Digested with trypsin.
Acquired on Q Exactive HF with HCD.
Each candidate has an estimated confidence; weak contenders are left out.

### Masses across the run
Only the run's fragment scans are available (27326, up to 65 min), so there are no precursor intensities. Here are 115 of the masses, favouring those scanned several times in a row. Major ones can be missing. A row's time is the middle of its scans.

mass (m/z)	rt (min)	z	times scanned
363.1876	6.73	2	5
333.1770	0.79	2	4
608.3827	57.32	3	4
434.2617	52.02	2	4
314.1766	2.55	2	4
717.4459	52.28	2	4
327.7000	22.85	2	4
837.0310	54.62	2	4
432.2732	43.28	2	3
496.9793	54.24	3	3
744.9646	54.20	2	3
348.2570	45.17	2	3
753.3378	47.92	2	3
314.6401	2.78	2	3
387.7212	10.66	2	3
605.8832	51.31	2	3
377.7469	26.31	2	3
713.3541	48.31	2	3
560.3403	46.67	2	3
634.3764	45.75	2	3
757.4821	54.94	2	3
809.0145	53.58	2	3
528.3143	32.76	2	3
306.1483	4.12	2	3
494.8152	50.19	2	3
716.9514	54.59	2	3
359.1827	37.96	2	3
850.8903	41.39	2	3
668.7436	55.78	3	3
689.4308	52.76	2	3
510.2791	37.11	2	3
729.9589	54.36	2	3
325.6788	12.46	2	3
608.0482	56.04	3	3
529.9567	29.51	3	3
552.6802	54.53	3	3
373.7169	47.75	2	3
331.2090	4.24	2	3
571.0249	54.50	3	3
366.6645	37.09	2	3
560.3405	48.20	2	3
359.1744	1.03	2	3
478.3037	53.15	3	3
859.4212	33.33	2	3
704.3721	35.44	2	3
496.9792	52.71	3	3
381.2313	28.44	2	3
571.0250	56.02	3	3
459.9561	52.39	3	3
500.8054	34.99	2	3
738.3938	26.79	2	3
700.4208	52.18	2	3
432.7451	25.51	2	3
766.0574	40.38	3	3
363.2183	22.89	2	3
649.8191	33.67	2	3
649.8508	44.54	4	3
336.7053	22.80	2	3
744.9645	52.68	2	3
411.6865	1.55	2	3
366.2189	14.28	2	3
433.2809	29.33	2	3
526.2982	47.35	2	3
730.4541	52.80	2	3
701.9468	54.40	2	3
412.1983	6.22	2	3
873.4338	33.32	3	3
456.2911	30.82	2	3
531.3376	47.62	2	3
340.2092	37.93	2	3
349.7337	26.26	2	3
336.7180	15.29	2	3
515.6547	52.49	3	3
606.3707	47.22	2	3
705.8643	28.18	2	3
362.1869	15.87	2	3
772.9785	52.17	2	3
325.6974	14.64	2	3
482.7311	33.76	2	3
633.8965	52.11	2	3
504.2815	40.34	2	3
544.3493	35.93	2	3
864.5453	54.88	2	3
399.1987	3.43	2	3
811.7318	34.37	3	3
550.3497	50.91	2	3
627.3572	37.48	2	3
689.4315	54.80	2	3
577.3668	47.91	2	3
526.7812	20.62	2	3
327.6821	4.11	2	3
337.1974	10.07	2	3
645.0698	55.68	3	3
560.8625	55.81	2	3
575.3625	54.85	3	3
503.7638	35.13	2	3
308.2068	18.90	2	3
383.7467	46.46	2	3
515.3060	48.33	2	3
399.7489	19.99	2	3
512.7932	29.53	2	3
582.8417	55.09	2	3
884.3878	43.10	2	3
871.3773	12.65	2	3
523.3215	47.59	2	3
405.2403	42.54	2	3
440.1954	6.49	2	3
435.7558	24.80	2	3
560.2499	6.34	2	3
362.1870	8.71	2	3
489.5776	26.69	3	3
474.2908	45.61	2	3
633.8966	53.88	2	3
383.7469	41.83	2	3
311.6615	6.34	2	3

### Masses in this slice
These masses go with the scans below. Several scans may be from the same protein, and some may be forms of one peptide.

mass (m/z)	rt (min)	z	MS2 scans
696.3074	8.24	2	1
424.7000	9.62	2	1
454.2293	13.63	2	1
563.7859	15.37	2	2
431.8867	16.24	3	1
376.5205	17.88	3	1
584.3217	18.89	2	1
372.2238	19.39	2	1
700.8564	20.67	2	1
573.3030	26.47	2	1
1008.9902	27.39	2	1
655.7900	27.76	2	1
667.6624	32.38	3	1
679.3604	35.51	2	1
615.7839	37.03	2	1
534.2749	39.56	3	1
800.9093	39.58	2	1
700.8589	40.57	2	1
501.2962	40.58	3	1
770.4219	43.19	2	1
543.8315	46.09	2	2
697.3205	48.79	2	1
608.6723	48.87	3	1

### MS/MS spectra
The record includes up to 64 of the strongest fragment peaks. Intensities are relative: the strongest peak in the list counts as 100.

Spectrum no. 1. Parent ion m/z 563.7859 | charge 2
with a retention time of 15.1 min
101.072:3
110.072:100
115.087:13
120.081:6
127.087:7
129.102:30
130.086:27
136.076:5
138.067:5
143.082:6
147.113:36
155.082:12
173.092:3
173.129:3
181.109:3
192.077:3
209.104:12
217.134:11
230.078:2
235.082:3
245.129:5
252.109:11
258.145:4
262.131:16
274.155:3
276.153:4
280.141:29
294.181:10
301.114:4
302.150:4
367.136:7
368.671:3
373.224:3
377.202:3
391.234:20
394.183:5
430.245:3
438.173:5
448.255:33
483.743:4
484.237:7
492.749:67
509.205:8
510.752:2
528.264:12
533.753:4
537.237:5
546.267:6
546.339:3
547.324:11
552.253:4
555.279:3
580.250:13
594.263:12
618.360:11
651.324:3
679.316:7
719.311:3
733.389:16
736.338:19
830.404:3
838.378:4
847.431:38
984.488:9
Plausible peptides:
1. AAHNDAVGPFK: 99%
Assigned peaks: immonium H at 110.07, a2 at 115.09, immonium F at 120.08, int. GP-CO at 127.09, y1-H2O at 129.10, y1-NH3 at 130.09, b2 at 143.08, y1 at 147.11, int. GP at 155.08, int. AH-CO at 181.11, int. AH at 209.10, int. PF-CO at 217.13, int. ND at 230.08, int. PF at 245.13, int. HN at 252.11, b3-H2O at 262.13, b3 at 280.14, y2 at 294.18, int. NDA at 301.11, int. GPF at 302.15, int. HND at 367.14, b8 2+ at 368.67, y3-H2O at 373.22, y3 at 391.23, b4 at 394.18, y4-H2O at 430.25, int. AHND at 438.17, y4 at 448.26, y9-H2O 2+ at 483.74, y9-NH3 2+ at 484.24, y9 2+ at 492.75, y10 2+ at 528.26, y5 at 547.32, a6 at 552.25, parent-NH3 2+ at 555.28, b6 at 580.25, y6 at 618.36, a7 at 651.32, b7 at 679.32, b8-NH3 at 719.31, y7 at 733.39, b8 at 736.34, y8-NH3 at 830.40, y8 at 847.43, y9 at 984.49

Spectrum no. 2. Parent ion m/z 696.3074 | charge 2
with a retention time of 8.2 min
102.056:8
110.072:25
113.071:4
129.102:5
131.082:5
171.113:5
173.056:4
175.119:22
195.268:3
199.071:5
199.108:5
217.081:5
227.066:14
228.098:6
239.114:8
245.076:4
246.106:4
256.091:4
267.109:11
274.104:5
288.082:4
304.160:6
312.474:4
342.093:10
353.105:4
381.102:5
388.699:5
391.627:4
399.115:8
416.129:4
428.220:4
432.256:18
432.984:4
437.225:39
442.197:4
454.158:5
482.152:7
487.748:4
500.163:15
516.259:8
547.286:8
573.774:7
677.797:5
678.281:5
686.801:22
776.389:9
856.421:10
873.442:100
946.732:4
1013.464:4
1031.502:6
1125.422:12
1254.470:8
Plausible peptides:
1. EDDGTPTQDKER via the M+1 peak: 99%
Assigned peaks: a1 at 102.06, int. TP-CO at 171.11, int. DG at 173.06, y1 at 175.12, int. TP at 199.11, a2 at 217.08, b2-H2O at 227.07, b2 at 245.08, int. DGT-H2O at 256.09, int. DGT at 274.10, int. DDG at 288.08, y2 at 304.16, b3-H2O at 342.09, y6 2+ at 388.70, b4-H2O at 399.12, y7-H2O 2+ at 428.22, y3 at 432.26, y7 2+ at 437.23, int. PTQD at 442.20, y8 2+ at 487.75, b5-H2O at 500.16, y9 2+ at 516.26, y4 at 547.29, y10 2+ at 573.77, parent-H2O 2+ at 686.80, y6 at 776.39, y7-NH3 at 856.42, y7 at 873.44, y9 at 1031.50

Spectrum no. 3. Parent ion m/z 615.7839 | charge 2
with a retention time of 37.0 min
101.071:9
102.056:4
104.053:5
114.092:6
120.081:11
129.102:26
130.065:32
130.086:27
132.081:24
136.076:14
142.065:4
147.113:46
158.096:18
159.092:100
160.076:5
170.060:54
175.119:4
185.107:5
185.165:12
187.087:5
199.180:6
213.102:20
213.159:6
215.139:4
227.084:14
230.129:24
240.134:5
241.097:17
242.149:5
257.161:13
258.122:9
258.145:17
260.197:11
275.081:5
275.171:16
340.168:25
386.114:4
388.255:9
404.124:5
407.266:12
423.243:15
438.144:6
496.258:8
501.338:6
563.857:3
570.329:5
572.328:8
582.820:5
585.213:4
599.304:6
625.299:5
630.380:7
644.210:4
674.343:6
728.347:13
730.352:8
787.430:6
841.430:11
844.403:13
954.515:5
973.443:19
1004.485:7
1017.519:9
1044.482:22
Plausible peptides:
1. WAENC[+57.0215]YFIK: 99%
Assigned peaks: immonium E at 102.06, immonium F at 120.08, y1-H2O at 129.10, y1-NH3 at 130.09, immonium Y at 136.08, y1 at 147.11, immonium W at 159.09, a2 at 230.13, b2 at 258.12, y2 at 260.20, int. ENC[+57.0215]-H2O at 386.11, int. ENC[+57.0215] at 404.12, y3 at 407.27, int. NC[+57.0215]Y at 438.14, y4 at 570.33, int. NC[+57.0215]YF at 585.21, b5-NH3 at 644.21, y5 at 730.35, y6 at 844.40, y7 at 973.44, y8 at 1044.48

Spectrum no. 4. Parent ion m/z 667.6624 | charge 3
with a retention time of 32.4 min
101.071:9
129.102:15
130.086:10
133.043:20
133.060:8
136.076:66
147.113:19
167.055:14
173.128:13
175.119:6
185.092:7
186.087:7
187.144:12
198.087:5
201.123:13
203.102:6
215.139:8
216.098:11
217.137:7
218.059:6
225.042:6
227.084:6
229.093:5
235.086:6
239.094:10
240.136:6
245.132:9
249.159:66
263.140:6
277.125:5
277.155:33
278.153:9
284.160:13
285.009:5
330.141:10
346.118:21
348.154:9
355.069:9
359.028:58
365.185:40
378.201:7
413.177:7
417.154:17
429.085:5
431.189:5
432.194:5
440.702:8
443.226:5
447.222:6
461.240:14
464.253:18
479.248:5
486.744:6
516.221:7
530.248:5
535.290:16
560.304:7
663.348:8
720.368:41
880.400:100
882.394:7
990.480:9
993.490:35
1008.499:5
Plausible peptides:
1. IYTTVTNNTIC[+57.0215]GQAVSMK: 99%
Assigned peaks: immonium Q at 101.07, y1-H2O at 129.10, y1-NH3 at 130.09, immonium C(cam) at 133.04, immonium Y at 136.08, y1 at 147.11, int. TV-CO at 173.13, int. TT-H2O at 185.09, int. GQ at 186.09, int. TI-CO at 187.14, int. TN-H2O at 198.09, int. TV at 201.12, int. TT at 203.10, int. TI at 215.14, int. TN at 216.10, int. C[+57.0215]G at 218.06, int. NN at 229.09, a2 at 249.16, b2 at 277.16, y2 at 278.15, int. TNN at 330.14, int. C[+57.0215]GQ at 346.12, y3 at 365.19, b3 at 378.20, int. C[+57.0215]GQA at 417.15, int. TNNT at 431.19, y8-NH3 2+ at 432.19, y8 2+ at 440.70, int. NNTI at 443.23, y4-NH3 at 447.22, b4-H2O at 461.24, y4 at 464.25, b4 at 479.25, y5 at 535.29, b5-H2O at 560.30, y6 at 663.35, y7 at 720.37, y8 at 880.40, b9-H2O at 990.48, y9 at 993.49, b9 at 1008.50

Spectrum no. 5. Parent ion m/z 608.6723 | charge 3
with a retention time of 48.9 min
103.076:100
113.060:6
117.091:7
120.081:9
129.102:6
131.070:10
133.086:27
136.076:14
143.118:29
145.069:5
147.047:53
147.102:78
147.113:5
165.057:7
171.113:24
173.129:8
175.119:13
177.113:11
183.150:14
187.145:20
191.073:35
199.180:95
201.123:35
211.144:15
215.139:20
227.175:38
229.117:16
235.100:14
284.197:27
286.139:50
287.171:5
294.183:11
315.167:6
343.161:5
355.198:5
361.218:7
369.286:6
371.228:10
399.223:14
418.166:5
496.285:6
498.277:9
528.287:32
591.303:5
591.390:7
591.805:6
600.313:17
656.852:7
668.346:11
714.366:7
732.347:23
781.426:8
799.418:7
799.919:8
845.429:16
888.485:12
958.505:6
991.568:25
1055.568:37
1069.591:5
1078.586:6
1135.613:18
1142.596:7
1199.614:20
Plausible peptides:
1. ILGIDIGSPLLSM[+15.9949]HSVR: 99%
Assigned peaks: y1 at 175.12, a2 at 199.18, b2 at 227.18, b3 at 284.20, int. GID at 286.14, int. IGSP at 355.20, y3 at 361.22, int. LGID at 399.22, y9-CH4SO 2+ at 496.29, y4 at 498.28, y9 2+ at 528.29, y11-H2O 2+ at 591.30, y11-NH3 2+ at 591.81, y11 2+ at 600.31, y12 2+ at 656.85, y6-CH4SO at 668.35, y13 2+ at 714.37, y6 at 732.35, y7-CH4SO at 781.43, y15 2+ at 799.42, y15 2+ iso1 at 799.92, y7 at 845.43, y8 at 958.51, y9-CH4SO at 991.57, y9 at 1055.57, y11-CH4SO at 1135.61, y10 at 1142.60, y11 at 1199.61

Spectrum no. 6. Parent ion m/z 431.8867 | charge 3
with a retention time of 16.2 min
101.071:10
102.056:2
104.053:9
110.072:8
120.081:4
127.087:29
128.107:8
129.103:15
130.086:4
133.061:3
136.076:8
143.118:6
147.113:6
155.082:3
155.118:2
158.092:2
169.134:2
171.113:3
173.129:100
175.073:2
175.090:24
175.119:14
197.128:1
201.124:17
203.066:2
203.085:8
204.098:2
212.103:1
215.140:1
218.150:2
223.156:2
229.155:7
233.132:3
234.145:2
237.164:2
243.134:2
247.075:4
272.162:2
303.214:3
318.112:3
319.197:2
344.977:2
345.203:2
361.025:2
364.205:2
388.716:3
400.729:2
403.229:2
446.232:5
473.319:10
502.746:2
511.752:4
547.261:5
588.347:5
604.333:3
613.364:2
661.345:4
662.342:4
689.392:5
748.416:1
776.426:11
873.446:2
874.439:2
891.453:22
Plausible peptides:
1. TVAMDSTDGLKR: 99%
Assigned peaks: immonium M at 104.05, int. VA-CO at 143.12, y1-NH3 at 158.09, int. VA at 171.11, a2 at 173.13, int. DS-CO at 175.07, int. AM-CO at 175.09, y1 at 175.12, b2 at 201.12, int. DS at 203.07, int. AM at 203.09, y4 2+ at 237.16, int. MD at 247.08, b3 at 272.16, y2 at 303.21, int. AMD at 318.11, y6 2+ at 345.20, y7 2+ at 388.72, y8 2+ at 446.23, y4 at 473.32, y9-H2O 2+ at 502.75, y9 2+ at 511.75, y5 at 588.35, y6 at 689.39, y7 at 776.43, y8-H2O at 873.45, y8 at 891.45

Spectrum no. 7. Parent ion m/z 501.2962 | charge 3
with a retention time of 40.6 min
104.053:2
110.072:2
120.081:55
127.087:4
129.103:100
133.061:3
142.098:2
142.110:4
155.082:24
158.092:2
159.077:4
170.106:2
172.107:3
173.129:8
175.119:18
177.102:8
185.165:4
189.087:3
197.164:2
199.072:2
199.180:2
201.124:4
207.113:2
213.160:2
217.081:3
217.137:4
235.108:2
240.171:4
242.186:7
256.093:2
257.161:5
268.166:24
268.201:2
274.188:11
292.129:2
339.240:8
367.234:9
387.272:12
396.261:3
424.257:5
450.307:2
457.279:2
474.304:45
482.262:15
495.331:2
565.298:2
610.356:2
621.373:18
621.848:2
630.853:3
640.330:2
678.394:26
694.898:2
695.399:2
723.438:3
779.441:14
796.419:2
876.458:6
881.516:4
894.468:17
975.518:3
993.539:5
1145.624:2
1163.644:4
Plausible peptides:
1. IKPGLVDTGFSLVR: 99%
Assigned peaks: immonium F at 120.08, int. PG-CO at 127.09, int. PG at 155.08, y1-NH3 at 158.09, int. TG at 159.08, int. SL-CO at 173.13, y1 at 175.12, int. LV-CO at 185.17, int. DT-CO at 189.09, int. DT-H2O at 199.07, int. SL at 201.12, int. FS-CO at 207.11, int. LV at 213.16, int. DT at 217.08, int. FS at 235.11, b2 at 242.19, y2-NH3 at 257.16, int. PGL at 268.17, y2 at 274.19, int. GFS at 292.13, b3 at 339.24, int. PGLV at 367.23, y3 at 387.27, b4 at 396.26, y4-NH3 at 457.28, y4 at 474.30, int. PGLVD at 482.26, y5 at 621.37, y12-H2O 2+ at 621.85, y12 2+ at 630.85, y6 at 678.39, y13 2+ at 694.90, y13 2+ iso1 at 695.40, b7 at 723.44, y7 at 779.44, y8-H2O at 876.46, b9 at 881.52, y8 at 894.47, y9-H2O at 975.52, y9 at 993.54, y11-H2O at 1145.62, y11 at 1163.64

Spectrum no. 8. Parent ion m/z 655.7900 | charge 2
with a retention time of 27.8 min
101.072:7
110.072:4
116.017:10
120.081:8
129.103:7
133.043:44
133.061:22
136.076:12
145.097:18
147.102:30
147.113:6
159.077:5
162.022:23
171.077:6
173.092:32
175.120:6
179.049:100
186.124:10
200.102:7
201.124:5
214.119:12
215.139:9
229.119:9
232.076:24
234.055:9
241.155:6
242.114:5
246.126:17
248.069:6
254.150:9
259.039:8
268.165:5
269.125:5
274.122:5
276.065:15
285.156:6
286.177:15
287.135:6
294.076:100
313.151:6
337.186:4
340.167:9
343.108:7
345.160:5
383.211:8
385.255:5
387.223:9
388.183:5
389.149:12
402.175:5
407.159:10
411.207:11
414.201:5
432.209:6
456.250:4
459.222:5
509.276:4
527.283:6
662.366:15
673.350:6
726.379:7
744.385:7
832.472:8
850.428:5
Plausible peptides:
1. TAITSAQAC[+57.0215]IDC[+57.0215]: 99%
Assigned peaks: immonium Q at 101.07, immonium C(cam) at 133.04, a2 at 145.10, int. SA at 159.08, b2 at 173.09, y1 at 179.05, int. AQ at 200.10, int. ID-CO at 201.12, int. IT at 215.14, int. ID at 229.12, int. AC[+57.0215] at 232.08, int. C[+57.0215]I-CO at 246.13, b3-H2O at 268.17, int. SAQ-H2O at 269.13, int. C[+57.0215]I at 274.12, y2-H2O at 276.07, b3 at 286.18, int. SAQ at 287.14, y2 at 294.08, int. AC[+57.0215]I at 345.16, b4 at 387.22, int. TSAQ at 388.18, y3-H2O at 389.15, y3 at 407.16, b5-H2O at 456.25, b6-H2O at 527.28, b7 at 673.35, b8-H2O at 726.38, b8 at 744.39

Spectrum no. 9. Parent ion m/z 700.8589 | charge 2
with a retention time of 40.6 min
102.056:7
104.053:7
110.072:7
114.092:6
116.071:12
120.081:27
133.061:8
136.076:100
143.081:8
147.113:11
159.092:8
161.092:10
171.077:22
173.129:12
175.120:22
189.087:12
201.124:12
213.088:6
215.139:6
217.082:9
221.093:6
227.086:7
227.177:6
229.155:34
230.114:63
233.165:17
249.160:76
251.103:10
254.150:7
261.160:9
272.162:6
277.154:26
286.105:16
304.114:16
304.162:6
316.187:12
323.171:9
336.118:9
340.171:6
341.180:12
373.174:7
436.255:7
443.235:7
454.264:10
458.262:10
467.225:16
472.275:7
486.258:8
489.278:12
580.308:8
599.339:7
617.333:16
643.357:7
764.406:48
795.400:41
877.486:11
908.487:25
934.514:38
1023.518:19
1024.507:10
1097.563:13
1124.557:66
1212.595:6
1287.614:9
Plausible peptides:
1. LYTDLSQIYER: 99%
Assigned peaks: immonium E at 102.06, immonium Y at 136.08, y1 at 175.12, a2 at 249.16, b2 at 277.15, y2 at 304.16, y3 at 467.23, y4 at 580.31, y6 at 795.40, y7 at 908.49, y8 at 1023.52, b9 at 1097.56, y9 at 1124.56, y10 at 1287.61

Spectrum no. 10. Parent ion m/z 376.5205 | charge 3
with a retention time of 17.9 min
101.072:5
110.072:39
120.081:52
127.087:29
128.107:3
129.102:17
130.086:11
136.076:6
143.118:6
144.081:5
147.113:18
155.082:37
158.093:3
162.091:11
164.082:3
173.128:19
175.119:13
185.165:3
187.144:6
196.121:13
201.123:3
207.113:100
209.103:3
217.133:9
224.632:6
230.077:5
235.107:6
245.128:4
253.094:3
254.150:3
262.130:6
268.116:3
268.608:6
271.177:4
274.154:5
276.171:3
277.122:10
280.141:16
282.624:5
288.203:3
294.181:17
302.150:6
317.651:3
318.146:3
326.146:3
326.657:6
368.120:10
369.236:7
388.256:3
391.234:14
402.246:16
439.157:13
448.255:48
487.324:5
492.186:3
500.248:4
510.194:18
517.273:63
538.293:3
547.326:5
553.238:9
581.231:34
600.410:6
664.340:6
Relative to scan 1, this peptide measures about 0.98 Da heavier. Shared peaks include scan 1's b3, y1, y2, y3, y4 and y5. Moved by the same mass: that scan's b6 to 581.23.
Plausible peptides:
1. AAHN[+0.9840]DAVGPFK: 95%
Assigned peaks: immonium H at 110.07, immonium F at 120.08, y1-H2O at 129.10, y1-NH3 at 130.09, y1 at 147.11, y3 2+ at 196.12, y4 2+ at 224.63, int. VGP at 254.15, b3-H2O at 262.13, y2-H2O at 276.17, b3 at 280.14, y2 at 294.18, int. GPF at 302.15, int. HN[+0.9840]D at 368.12, y3 at 391.23, int. AHN[+0.9840]D at 439.16, y4 at 448.26, b5-H2O at 492.19, b5 at 510.19, y5 at 547.33, a6 at 553.24, b6 at 581.23

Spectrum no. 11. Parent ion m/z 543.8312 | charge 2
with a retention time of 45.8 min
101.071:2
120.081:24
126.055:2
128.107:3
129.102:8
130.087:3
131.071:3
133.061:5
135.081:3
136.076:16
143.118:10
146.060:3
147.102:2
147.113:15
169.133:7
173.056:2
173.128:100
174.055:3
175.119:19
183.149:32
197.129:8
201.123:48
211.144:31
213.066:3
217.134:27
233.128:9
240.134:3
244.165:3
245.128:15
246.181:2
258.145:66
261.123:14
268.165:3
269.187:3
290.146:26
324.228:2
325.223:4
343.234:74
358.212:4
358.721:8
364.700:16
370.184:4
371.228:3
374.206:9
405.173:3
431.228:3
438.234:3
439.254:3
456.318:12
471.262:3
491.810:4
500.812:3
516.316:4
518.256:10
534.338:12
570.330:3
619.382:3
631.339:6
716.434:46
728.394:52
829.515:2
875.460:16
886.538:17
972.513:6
Plausible peptides:
1. SLGLPYLPVK: 99%
Assigned peaks: y1-H2O at 129.10, y1-NH3 at 130.09, immonium Y at 136.08, y1 at 147.11, int. PV-CO at 169.13, a2 at 173.13, int. LP-CO at 183.15, int. PV at 197.13, b2 at 201.12, int. LP at 211.14, int. PY-CO at 233.13, b3-H2O at 240.13, y2 at 246.18, b3 at 258.15, int. PY at 261.12, int. GLP at 268.17, y3-H2O at 325.22, y3 at 343.23, y6 2+ at 358.72, b4 at 371.23, int. LPY at 374.21, int. GLPY at 431.23, y4 at 456.32, int. PYLP at 471.26, int. PYLPV at 570.33, y5 at 619.38, b6 at 631.34, y6 at 716.43, y7 at 829.52, y8 at 886.54

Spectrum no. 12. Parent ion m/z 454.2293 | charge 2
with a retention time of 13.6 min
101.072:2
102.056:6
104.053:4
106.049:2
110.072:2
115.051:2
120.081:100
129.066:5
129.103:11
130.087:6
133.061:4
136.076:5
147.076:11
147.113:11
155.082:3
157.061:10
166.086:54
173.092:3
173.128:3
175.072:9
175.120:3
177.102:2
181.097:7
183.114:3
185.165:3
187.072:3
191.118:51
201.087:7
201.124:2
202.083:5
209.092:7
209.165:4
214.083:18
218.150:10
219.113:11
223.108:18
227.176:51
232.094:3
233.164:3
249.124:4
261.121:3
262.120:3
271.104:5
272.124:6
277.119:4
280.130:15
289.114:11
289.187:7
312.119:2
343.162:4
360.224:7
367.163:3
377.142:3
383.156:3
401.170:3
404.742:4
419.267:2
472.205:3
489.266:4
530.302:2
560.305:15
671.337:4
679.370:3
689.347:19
Plausible peptides:
1. AFEAEAAAK: 99%
Assigned peaks: immonium E at 102.06, immonium F at 120.08, y1-H2O at 129.10, y1-NH3 at 130.09, y1 at 147.11, int. EA-CO at 173.09, a2 at 191.12, int. EA at 201.09, y2-NH3 at 201.12, y2 at 218.15, b2 at 219.11, int. FE-CO at 249.12, int. AEA at 272.12, int. FE at 277.12, y3 at 289.19, int. AEAA at 343.16, y4 at 360.22, int. EAEA at 401.17, y5 at 489.27, y6 at 560.31, y7-H2O at 671.34, y7 at 689.35

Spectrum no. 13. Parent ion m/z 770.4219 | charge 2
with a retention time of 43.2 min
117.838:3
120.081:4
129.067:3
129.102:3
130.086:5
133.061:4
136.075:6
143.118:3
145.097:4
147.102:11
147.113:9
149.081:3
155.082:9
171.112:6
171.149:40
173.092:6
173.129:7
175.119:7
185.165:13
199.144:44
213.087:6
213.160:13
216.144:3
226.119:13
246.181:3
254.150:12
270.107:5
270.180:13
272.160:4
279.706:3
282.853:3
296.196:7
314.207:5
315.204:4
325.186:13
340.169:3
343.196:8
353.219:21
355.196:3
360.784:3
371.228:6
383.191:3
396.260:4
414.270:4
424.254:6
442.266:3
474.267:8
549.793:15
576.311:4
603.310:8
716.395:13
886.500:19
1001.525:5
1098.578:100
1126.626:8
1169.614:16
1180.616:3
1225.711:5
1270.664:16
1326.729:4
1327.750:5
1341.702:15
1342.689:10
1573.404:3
Plausible peptides:
1. VVATAPDGIIEAVER: 99%
Assigned peaks: int. VA-CO at 143.12, int. AT-CO at 145.10, int. AT-H2O at 155.08, int. VA at 171.11, a2 at 171.15, int. AT at 173.09, y1 at 175.12, b2 at 199.14, int. PD at 213.09, int. VAT-H2O at 254.15, int. PDG at 270.11, b3 at 270.18, int. VAT at 272.16, int. VATA at 343.20, b4-H2O at 353.22, b4 at 371.23, int. PDGI at 383.19, a5 at 414.27, b5-H2O at 424.25, b5 at 442.27, y4 at 474.27, y10 2+ at 549.79, y11-H2O 2+ at 576.31, y5 at 603.31, y6 at 716.40, y8 at 886.50, y9 at 1001.53, y10 at 1098.58, y11 at 1169.61, y12 at 1270.66, y13 at 1341.70

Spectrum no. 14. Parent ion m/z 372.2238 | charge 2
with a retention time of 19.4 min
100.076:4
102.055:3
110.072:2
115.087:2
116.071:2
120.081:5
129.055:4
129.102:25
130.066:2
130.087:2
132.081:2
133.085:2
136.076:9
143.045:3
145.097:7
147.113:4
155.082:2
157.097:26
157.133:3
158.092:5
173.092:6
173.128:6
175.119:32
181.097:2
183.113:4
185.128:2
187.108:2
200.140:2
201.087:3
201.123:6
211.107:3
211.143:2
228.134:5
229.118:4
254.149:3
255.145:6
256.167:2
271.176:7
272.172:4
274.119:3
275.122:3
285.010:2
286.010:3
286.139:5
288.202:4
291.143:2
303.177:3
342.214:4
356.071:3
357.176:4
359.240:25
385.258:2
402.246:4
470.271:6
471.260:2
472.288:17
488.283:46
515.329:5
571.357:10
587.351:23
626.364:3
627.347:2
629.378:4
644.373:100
Plausible peptides:
1. VGVEALR: 99%
Assigned peaks: immonium E at 102.06, a2 at 129.10, b2 at 157.10, int. AL-CO at 157.13, y1-NH3 at 158.09, int. EA-CO at 173.09, y1 at 175.12, int. AL at 185.13, int. EA at 201.09, int. VE-CO at 201.12, int. VE-H2O at 211.11, int. VE at 229.12, b3 at 256.17, y2-NH3 at 271.18, int. GVE at 286.14, y2 at 288.20, y3-NH3 at 342.21, int. GVEA at 357.18, y3 at 359.24, y4-H2O at 470.27, y4-NH3 at 471.26, y4 at 488.28, y5 at 587.35, y6-H2O at 626.36, y6-NH3 at 627.35, y6 at 644.37

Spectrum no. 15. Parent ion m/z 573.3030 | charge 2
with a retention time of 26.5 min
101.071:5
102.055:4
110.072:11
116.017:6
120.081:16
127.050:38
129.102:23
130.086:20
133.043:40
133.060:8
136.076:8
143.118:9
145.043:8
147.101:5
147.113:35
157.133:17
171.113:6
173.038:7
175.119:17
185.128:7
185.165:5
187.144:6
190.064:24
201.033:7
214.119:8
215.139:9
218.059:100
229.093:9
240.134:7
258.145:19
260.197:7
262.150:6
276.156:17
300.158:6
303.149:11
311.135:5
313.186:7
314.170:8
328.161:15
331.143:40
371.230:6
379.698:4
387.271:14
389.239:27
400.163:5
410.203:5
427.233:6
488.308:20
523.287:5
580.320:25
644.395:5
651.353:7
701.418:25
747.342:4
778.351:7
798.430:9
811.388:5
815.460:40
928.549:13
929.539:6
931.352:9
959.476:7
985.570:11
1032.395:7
Plausible peptides:
1. C[+57.0215]GLNGGVVLEK: 99%
Assigned peaks: immonium E at 102.06, y1-H2O at 129.10, y1-NH3 at 130.09, a1 at 133.04, int. GL-CO at 143.12, y1 at 147.11, int. GL at 171.11, a2 at 190.06, int. GGV at 214.12, b2 at 218.06, int. NGG at 229.09, y2-H2O at 258.15, y2 at 276.16, a3 at 303.15, int. GGVV at 313.19, int. NGGV at 328.16, b3 at 331.14, y3-H2O at 371.23, y3 at 389.24, y4 at 488.31, y6 at 644.40, y7 at 701.42, y8-NH3 at 798.43, y8 at 815.46, y9 at 928.55, y10 at 985.57

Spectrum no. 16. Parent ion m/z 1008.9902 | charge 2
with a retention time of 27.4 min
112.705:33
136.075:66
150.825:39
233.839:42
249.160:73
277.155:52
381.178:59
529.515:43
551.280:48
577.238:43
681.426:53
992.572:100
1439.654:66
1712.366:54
Against scan 4, the neutral mass is about 16.00 Da heavier. The peaks in common include scan 4's b2. Shifted by that mass: that scan's y3 to 381.18, y5 to 551.28.
Plausible peptides:
1. IYTTVTNNTIC[+57.0215]GQAVSM[+15.9949]K: 60%
Assigned peaks: immonium Y at 136.08, a2 at 249.16, b2 at 277.16, y3 at 381.18, y5 at 551.28, y13 at 1439.65

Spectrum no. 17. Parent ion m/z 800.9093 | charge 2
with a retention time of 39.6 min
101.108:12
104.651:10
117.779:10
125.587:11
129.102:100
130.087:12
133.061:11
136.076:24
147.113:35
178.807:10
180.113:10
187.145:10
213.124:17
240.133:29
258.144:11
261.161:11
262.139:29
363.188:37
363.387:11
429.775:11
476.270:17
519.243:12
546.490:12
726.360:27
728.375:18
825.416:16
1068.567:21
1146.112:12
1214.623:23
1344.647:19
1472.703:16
Plausible peptides:
1. KEEFLEVSYLTDK: 99%
Assigned peaks: a1 at 101.11, y1-H2O at 129.10, y1-NH3 at 130.09, immonium Y at 136.08, y1 at 147.11, b2-H2O at 240.13, b2 at 258.14, int. FL at 261.16, y2 at 262.14, y3 at 363.19, y4 at 476.27, int. EEFL at 519.24, y6 at 726.36, y10 at 1214.62, y12 at 1472.70

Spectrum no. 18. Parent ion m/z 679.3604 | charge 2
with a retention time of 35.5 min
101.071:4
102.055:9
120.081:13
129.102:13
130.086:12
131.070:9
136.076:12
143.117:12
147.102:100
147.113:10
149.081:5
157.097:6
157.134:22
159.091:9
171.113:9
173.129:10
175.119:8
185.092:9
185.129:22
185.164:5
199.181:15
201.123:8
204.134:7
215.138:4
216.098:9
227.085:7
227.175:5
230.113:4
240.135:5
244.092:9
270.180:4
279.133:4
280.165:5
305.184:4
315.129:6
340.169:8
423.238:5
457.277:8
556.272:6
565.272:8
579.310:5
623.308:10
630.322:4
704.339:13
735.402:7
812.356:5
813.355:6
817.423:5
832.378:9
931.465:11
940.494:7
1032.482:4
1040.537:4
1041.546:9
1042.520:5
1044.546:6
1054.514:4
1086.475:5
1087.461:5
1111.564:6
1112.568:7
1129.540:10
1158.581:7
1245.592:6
Plausible peptides:
1. ALELNISC[+57.0215]PNVK: 99%
Assigned peaks: immonium E at 102.06, y1-H2O at 129.10, y1-NH3 at 130.09, y1 at 147.11, a2 at 157.13, b2 at 185.13, y4 at 457.28, y6 at 704.34, y7 at 817.42, y8 at 931.47, y9 at 1044.55

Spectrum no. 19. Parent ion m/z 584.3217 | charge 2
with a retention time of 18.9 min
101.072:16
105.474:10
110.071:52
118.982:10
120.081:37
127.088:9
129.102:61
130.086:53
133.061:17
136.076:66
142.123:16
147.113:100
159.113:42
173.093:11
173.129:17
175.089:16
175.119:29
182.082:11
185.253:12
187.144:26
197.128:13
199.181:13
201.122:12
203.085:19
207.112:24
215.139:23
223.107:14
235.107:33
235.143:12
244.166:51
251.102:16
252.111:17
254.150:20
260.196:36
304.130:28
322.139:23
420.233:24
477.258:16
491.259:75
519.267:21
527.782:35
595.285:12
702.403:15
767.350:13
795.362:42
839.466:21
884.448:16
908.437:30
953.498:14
Plausible peptides:
1. ITNHEAELIK: 99%
Assigned peaks: immonium H at 110.07, y1-H2O at 129.10, y1-NH3 at 130.09, y1 at 147.11, a2 at 187.14, b2-H2O at 197.13, b2 at 215.14, int. NH at 252.11, y2 at 260.20, y7 2+ at 420.23, y8 2+ at 477.26, y9-NH3 2+ at 519.27, y9 2+ at 527.78, b5 at 595.29, y6 at 702.40, b7 at 795.36, y7 at 839.47, b8 at 908.44, y8 at 953.50

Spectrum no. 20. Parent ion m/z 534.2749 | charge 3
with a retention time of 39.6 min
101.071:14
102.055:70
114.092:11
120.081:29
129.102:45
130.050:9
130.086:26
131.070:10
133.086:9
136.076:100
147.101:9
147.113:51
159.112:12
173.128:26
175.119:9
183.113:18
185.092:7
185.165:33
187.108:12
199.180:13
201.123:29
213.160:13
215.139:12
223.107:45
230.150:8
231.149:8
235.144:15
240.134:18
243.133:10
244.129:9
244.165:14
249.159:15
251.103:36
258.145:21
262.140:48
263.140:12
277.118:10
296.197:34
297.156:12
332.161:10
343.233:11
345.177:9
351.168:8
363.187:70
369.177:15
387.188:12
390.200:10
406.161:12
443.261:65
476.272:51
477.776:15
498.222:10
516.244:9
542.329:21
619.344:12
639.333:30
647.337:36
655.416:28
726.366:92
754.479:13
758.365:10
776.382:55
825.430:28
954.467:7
Same neutral mass as scan 17, at another charge and at about the same time. The peaks in common include that scan's b2, y1, y2, y3, y4 and y6.
Plausible peptides:
1. KEEFLEVSYLTDK: 99%
Assigned peaks: immonium E at 102.06, immonium F at 120.08, y1-H2O at 129.10, y1-NH3 at 130.09, immonium Y at 136.08, y1 at 147.11, int. VS-CO at 159.11, b3-H2O 2+ at 185.09, int. VS at 187.11, int. LT at 215.14, int. SY-CO at 223.11, a2 at 230.15, b2-H2O at 240.13, int. LE at 243.13, y2-H2O at 244.13, int. SY at 251.10, b2 at 258.15, y2 at 262.14, int. EF at 277.12, y3-H2O at 345.18, y3 at 363.19, b3-H2O at 369.18, b3 at 387.19, int. EFL at 390.20, int. EEF at 406.16, y4 at 476.27, b4-H2O at 516.24, a5 at 619.34, y5 at 639.33, b5 at 647.34, y6 at 726.37, b6-H2O at 758.37, b6 at 776.38, y7 at 825.43, y8 at 954.47

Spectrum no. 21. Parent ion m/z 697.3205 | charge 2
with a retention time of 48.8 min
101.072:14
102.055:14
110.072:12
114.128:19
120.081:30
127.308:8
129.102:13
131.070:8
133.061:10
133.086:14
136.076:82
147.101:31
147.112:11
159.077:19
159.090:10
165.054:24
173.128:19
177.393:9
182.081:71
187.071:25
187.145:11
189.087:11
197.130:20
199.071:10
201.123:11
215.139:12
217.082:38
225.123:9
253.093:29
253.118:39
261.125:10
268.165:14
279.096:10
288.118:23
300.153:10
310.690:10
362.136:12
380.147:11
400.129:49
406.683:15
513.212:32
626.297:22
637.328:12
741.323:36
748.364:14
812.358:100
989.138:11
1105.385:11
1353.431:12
Plausible peptides:
1. DHM[+15.9949]ILDALTDAY: 99%
Assigned peaks: immonium H at 110.07, immonium Y at 136.08, int. DA-CO at 159.08, y1 at 182.08, int. DA at 187.07, int. LT-CO at 187.15, int. TD-CO at 189.09, int. LT-H2O at 197.13, int. TD-H2O at 199.07, int. LT at 215.14, int. TD at 217.08, b2 at 253.09, y2 at 253.12, int. M[+15.9949]I at 261.13, int. TDA at 288.12, int. LDA at 300.15, b3 at 400.13, b7 2+ at 406.68, b4 at 513.21, b5 at 626.30, b6 at 741.32, b7-CH4SO at 748.36, b7 at 812.36

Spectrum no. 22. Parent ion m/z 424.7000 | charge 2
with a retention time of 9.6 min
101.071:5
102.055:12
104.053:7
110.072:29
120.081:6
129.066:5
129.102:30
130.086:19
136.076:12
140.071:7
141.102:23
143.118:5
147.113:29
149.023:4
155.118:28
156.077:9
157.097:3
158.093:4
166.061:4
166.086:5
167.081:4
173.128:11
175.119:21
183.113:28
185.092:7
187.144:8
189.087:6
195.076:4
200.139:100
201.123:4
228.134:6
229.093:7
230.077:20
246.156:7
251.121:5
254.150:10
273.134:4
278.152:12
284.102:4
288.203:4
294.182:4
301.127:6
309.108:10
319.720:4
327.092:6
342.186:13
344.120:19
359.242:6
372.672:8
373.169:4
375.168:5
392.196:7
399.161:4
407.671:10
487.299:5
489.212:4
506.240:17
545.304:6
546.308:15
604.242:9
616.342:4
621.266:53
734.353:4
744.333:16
Plausible peptides:
1. NIDNNMK: 99%
Assigned peaks: immonium M at 104.05, y1-H2O at 129.10, y1-NH3 at 130.09, y1 at 147.11, a2 at 200.14, b2 at 228.13, y2 at 278.15, int. DNN at 344.12, y3-NH3 at 375.17, y3 at 392.20, y4-NH3 at 489.21, y4 at 506.24, y5-NH3 at 604.24, y5 at 621.27, y6 at 734.35

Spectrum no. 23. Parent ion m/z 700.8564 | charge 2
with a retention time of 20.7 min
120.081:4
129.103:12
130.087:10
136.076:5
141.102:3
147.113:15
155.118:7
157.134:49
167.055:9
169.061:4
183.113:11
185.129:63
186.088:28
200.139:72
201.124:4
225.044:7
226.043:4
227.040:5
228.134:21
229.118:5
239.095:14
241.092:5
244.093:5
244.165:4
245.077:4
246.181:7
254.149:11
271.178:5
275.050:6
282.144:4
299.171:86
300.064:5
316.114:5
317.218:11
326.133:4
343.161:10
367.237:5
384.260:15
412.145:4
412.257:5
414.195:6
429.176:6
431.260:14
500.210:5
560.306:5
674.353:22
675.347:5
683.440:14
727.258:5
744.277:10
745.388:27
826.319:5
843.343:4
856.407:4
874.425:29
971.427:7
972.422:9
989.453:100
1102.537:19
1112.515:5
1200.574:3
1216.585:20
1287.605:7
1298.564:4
Plausible peptides:
1. LANIDEANENAVK: 99%
Assigned peaks: y1-H2O at 129.10, y1-NH3 at 130.09, y1 at 147.11, a2 at 157.13, b2 at 185.13, int. AN at 186.09, int. NI-CO at 200.14, int. ID-CO at 201.12, int. NI at 228.13, int. ID at 229.12, int. NE at 244.09, int. DE at 245.08, y2 at 246.18, a3 at 271.18, b3-NH3 at 282.14, b3 at 299.17, int. DEA at 316.11, y3 at 317.22, int. NID at 343.16, a4 at 384.26, b4 at 412.26, int. ANEN at 429.18, y4 at 431.26, y5 at 560.31, y6 at 674.35, y7 at 745.39, y8-H2O at 856.41, y8 at 874.43, y9-NH3 at 972.42, y9 at 989.45, y10 at 1102.54, y11 at 1216.59, y12 at 1287.61

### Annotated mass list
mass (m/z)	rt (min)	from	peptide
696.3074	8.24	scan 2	EDDGTPTQDKER via the M+1 peak
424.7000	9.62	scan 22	NIDNNMK
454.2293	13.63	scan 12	AFEAEAAAK
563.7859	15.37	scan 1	AAHNDAVGPFK
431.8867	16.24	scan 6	TVAMDSTDGLKR
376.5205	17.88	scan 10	AAHN[+0.9840]DAVGPFK
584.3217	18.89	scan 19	ITNHEAELIK
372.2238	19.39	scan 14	VGVEALR
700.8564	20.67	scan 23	LANIDEANENAVK
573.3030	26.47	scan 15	C[+57.0215]GLNGGVVLEK
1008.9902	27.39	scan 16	IYTTVTNNTIC[+57.0215]GQAVSM[+15.9949]K (uncertain)
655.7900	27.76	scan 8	TAITSAQAC[+57.0215]IDC[+57.0215]
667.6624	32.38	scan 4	IYTTVTNNTIC[+57.0215]GQAVSMK
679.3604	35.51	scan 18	ALELNISC[+57.0215]PNVK
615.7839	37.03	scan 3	WAENC[+57.0215]YFIK
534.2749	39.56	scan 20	KEEFLEVSYLTDK
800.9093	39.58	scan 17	KEEFLEVSYLTDK
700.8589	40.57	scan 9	LYTDLSQIYER
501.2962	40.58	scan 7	IKPGLVDTGFSLVR
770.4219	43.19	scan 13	VVATAPDGIIEAVER
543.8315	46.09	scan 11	SLGLPYLPVK
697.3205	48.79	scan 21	DHM[+15.9949]ILDALTDAY
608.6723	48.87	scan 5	ILGIDIGSPLLSM[+15.9949]HSVR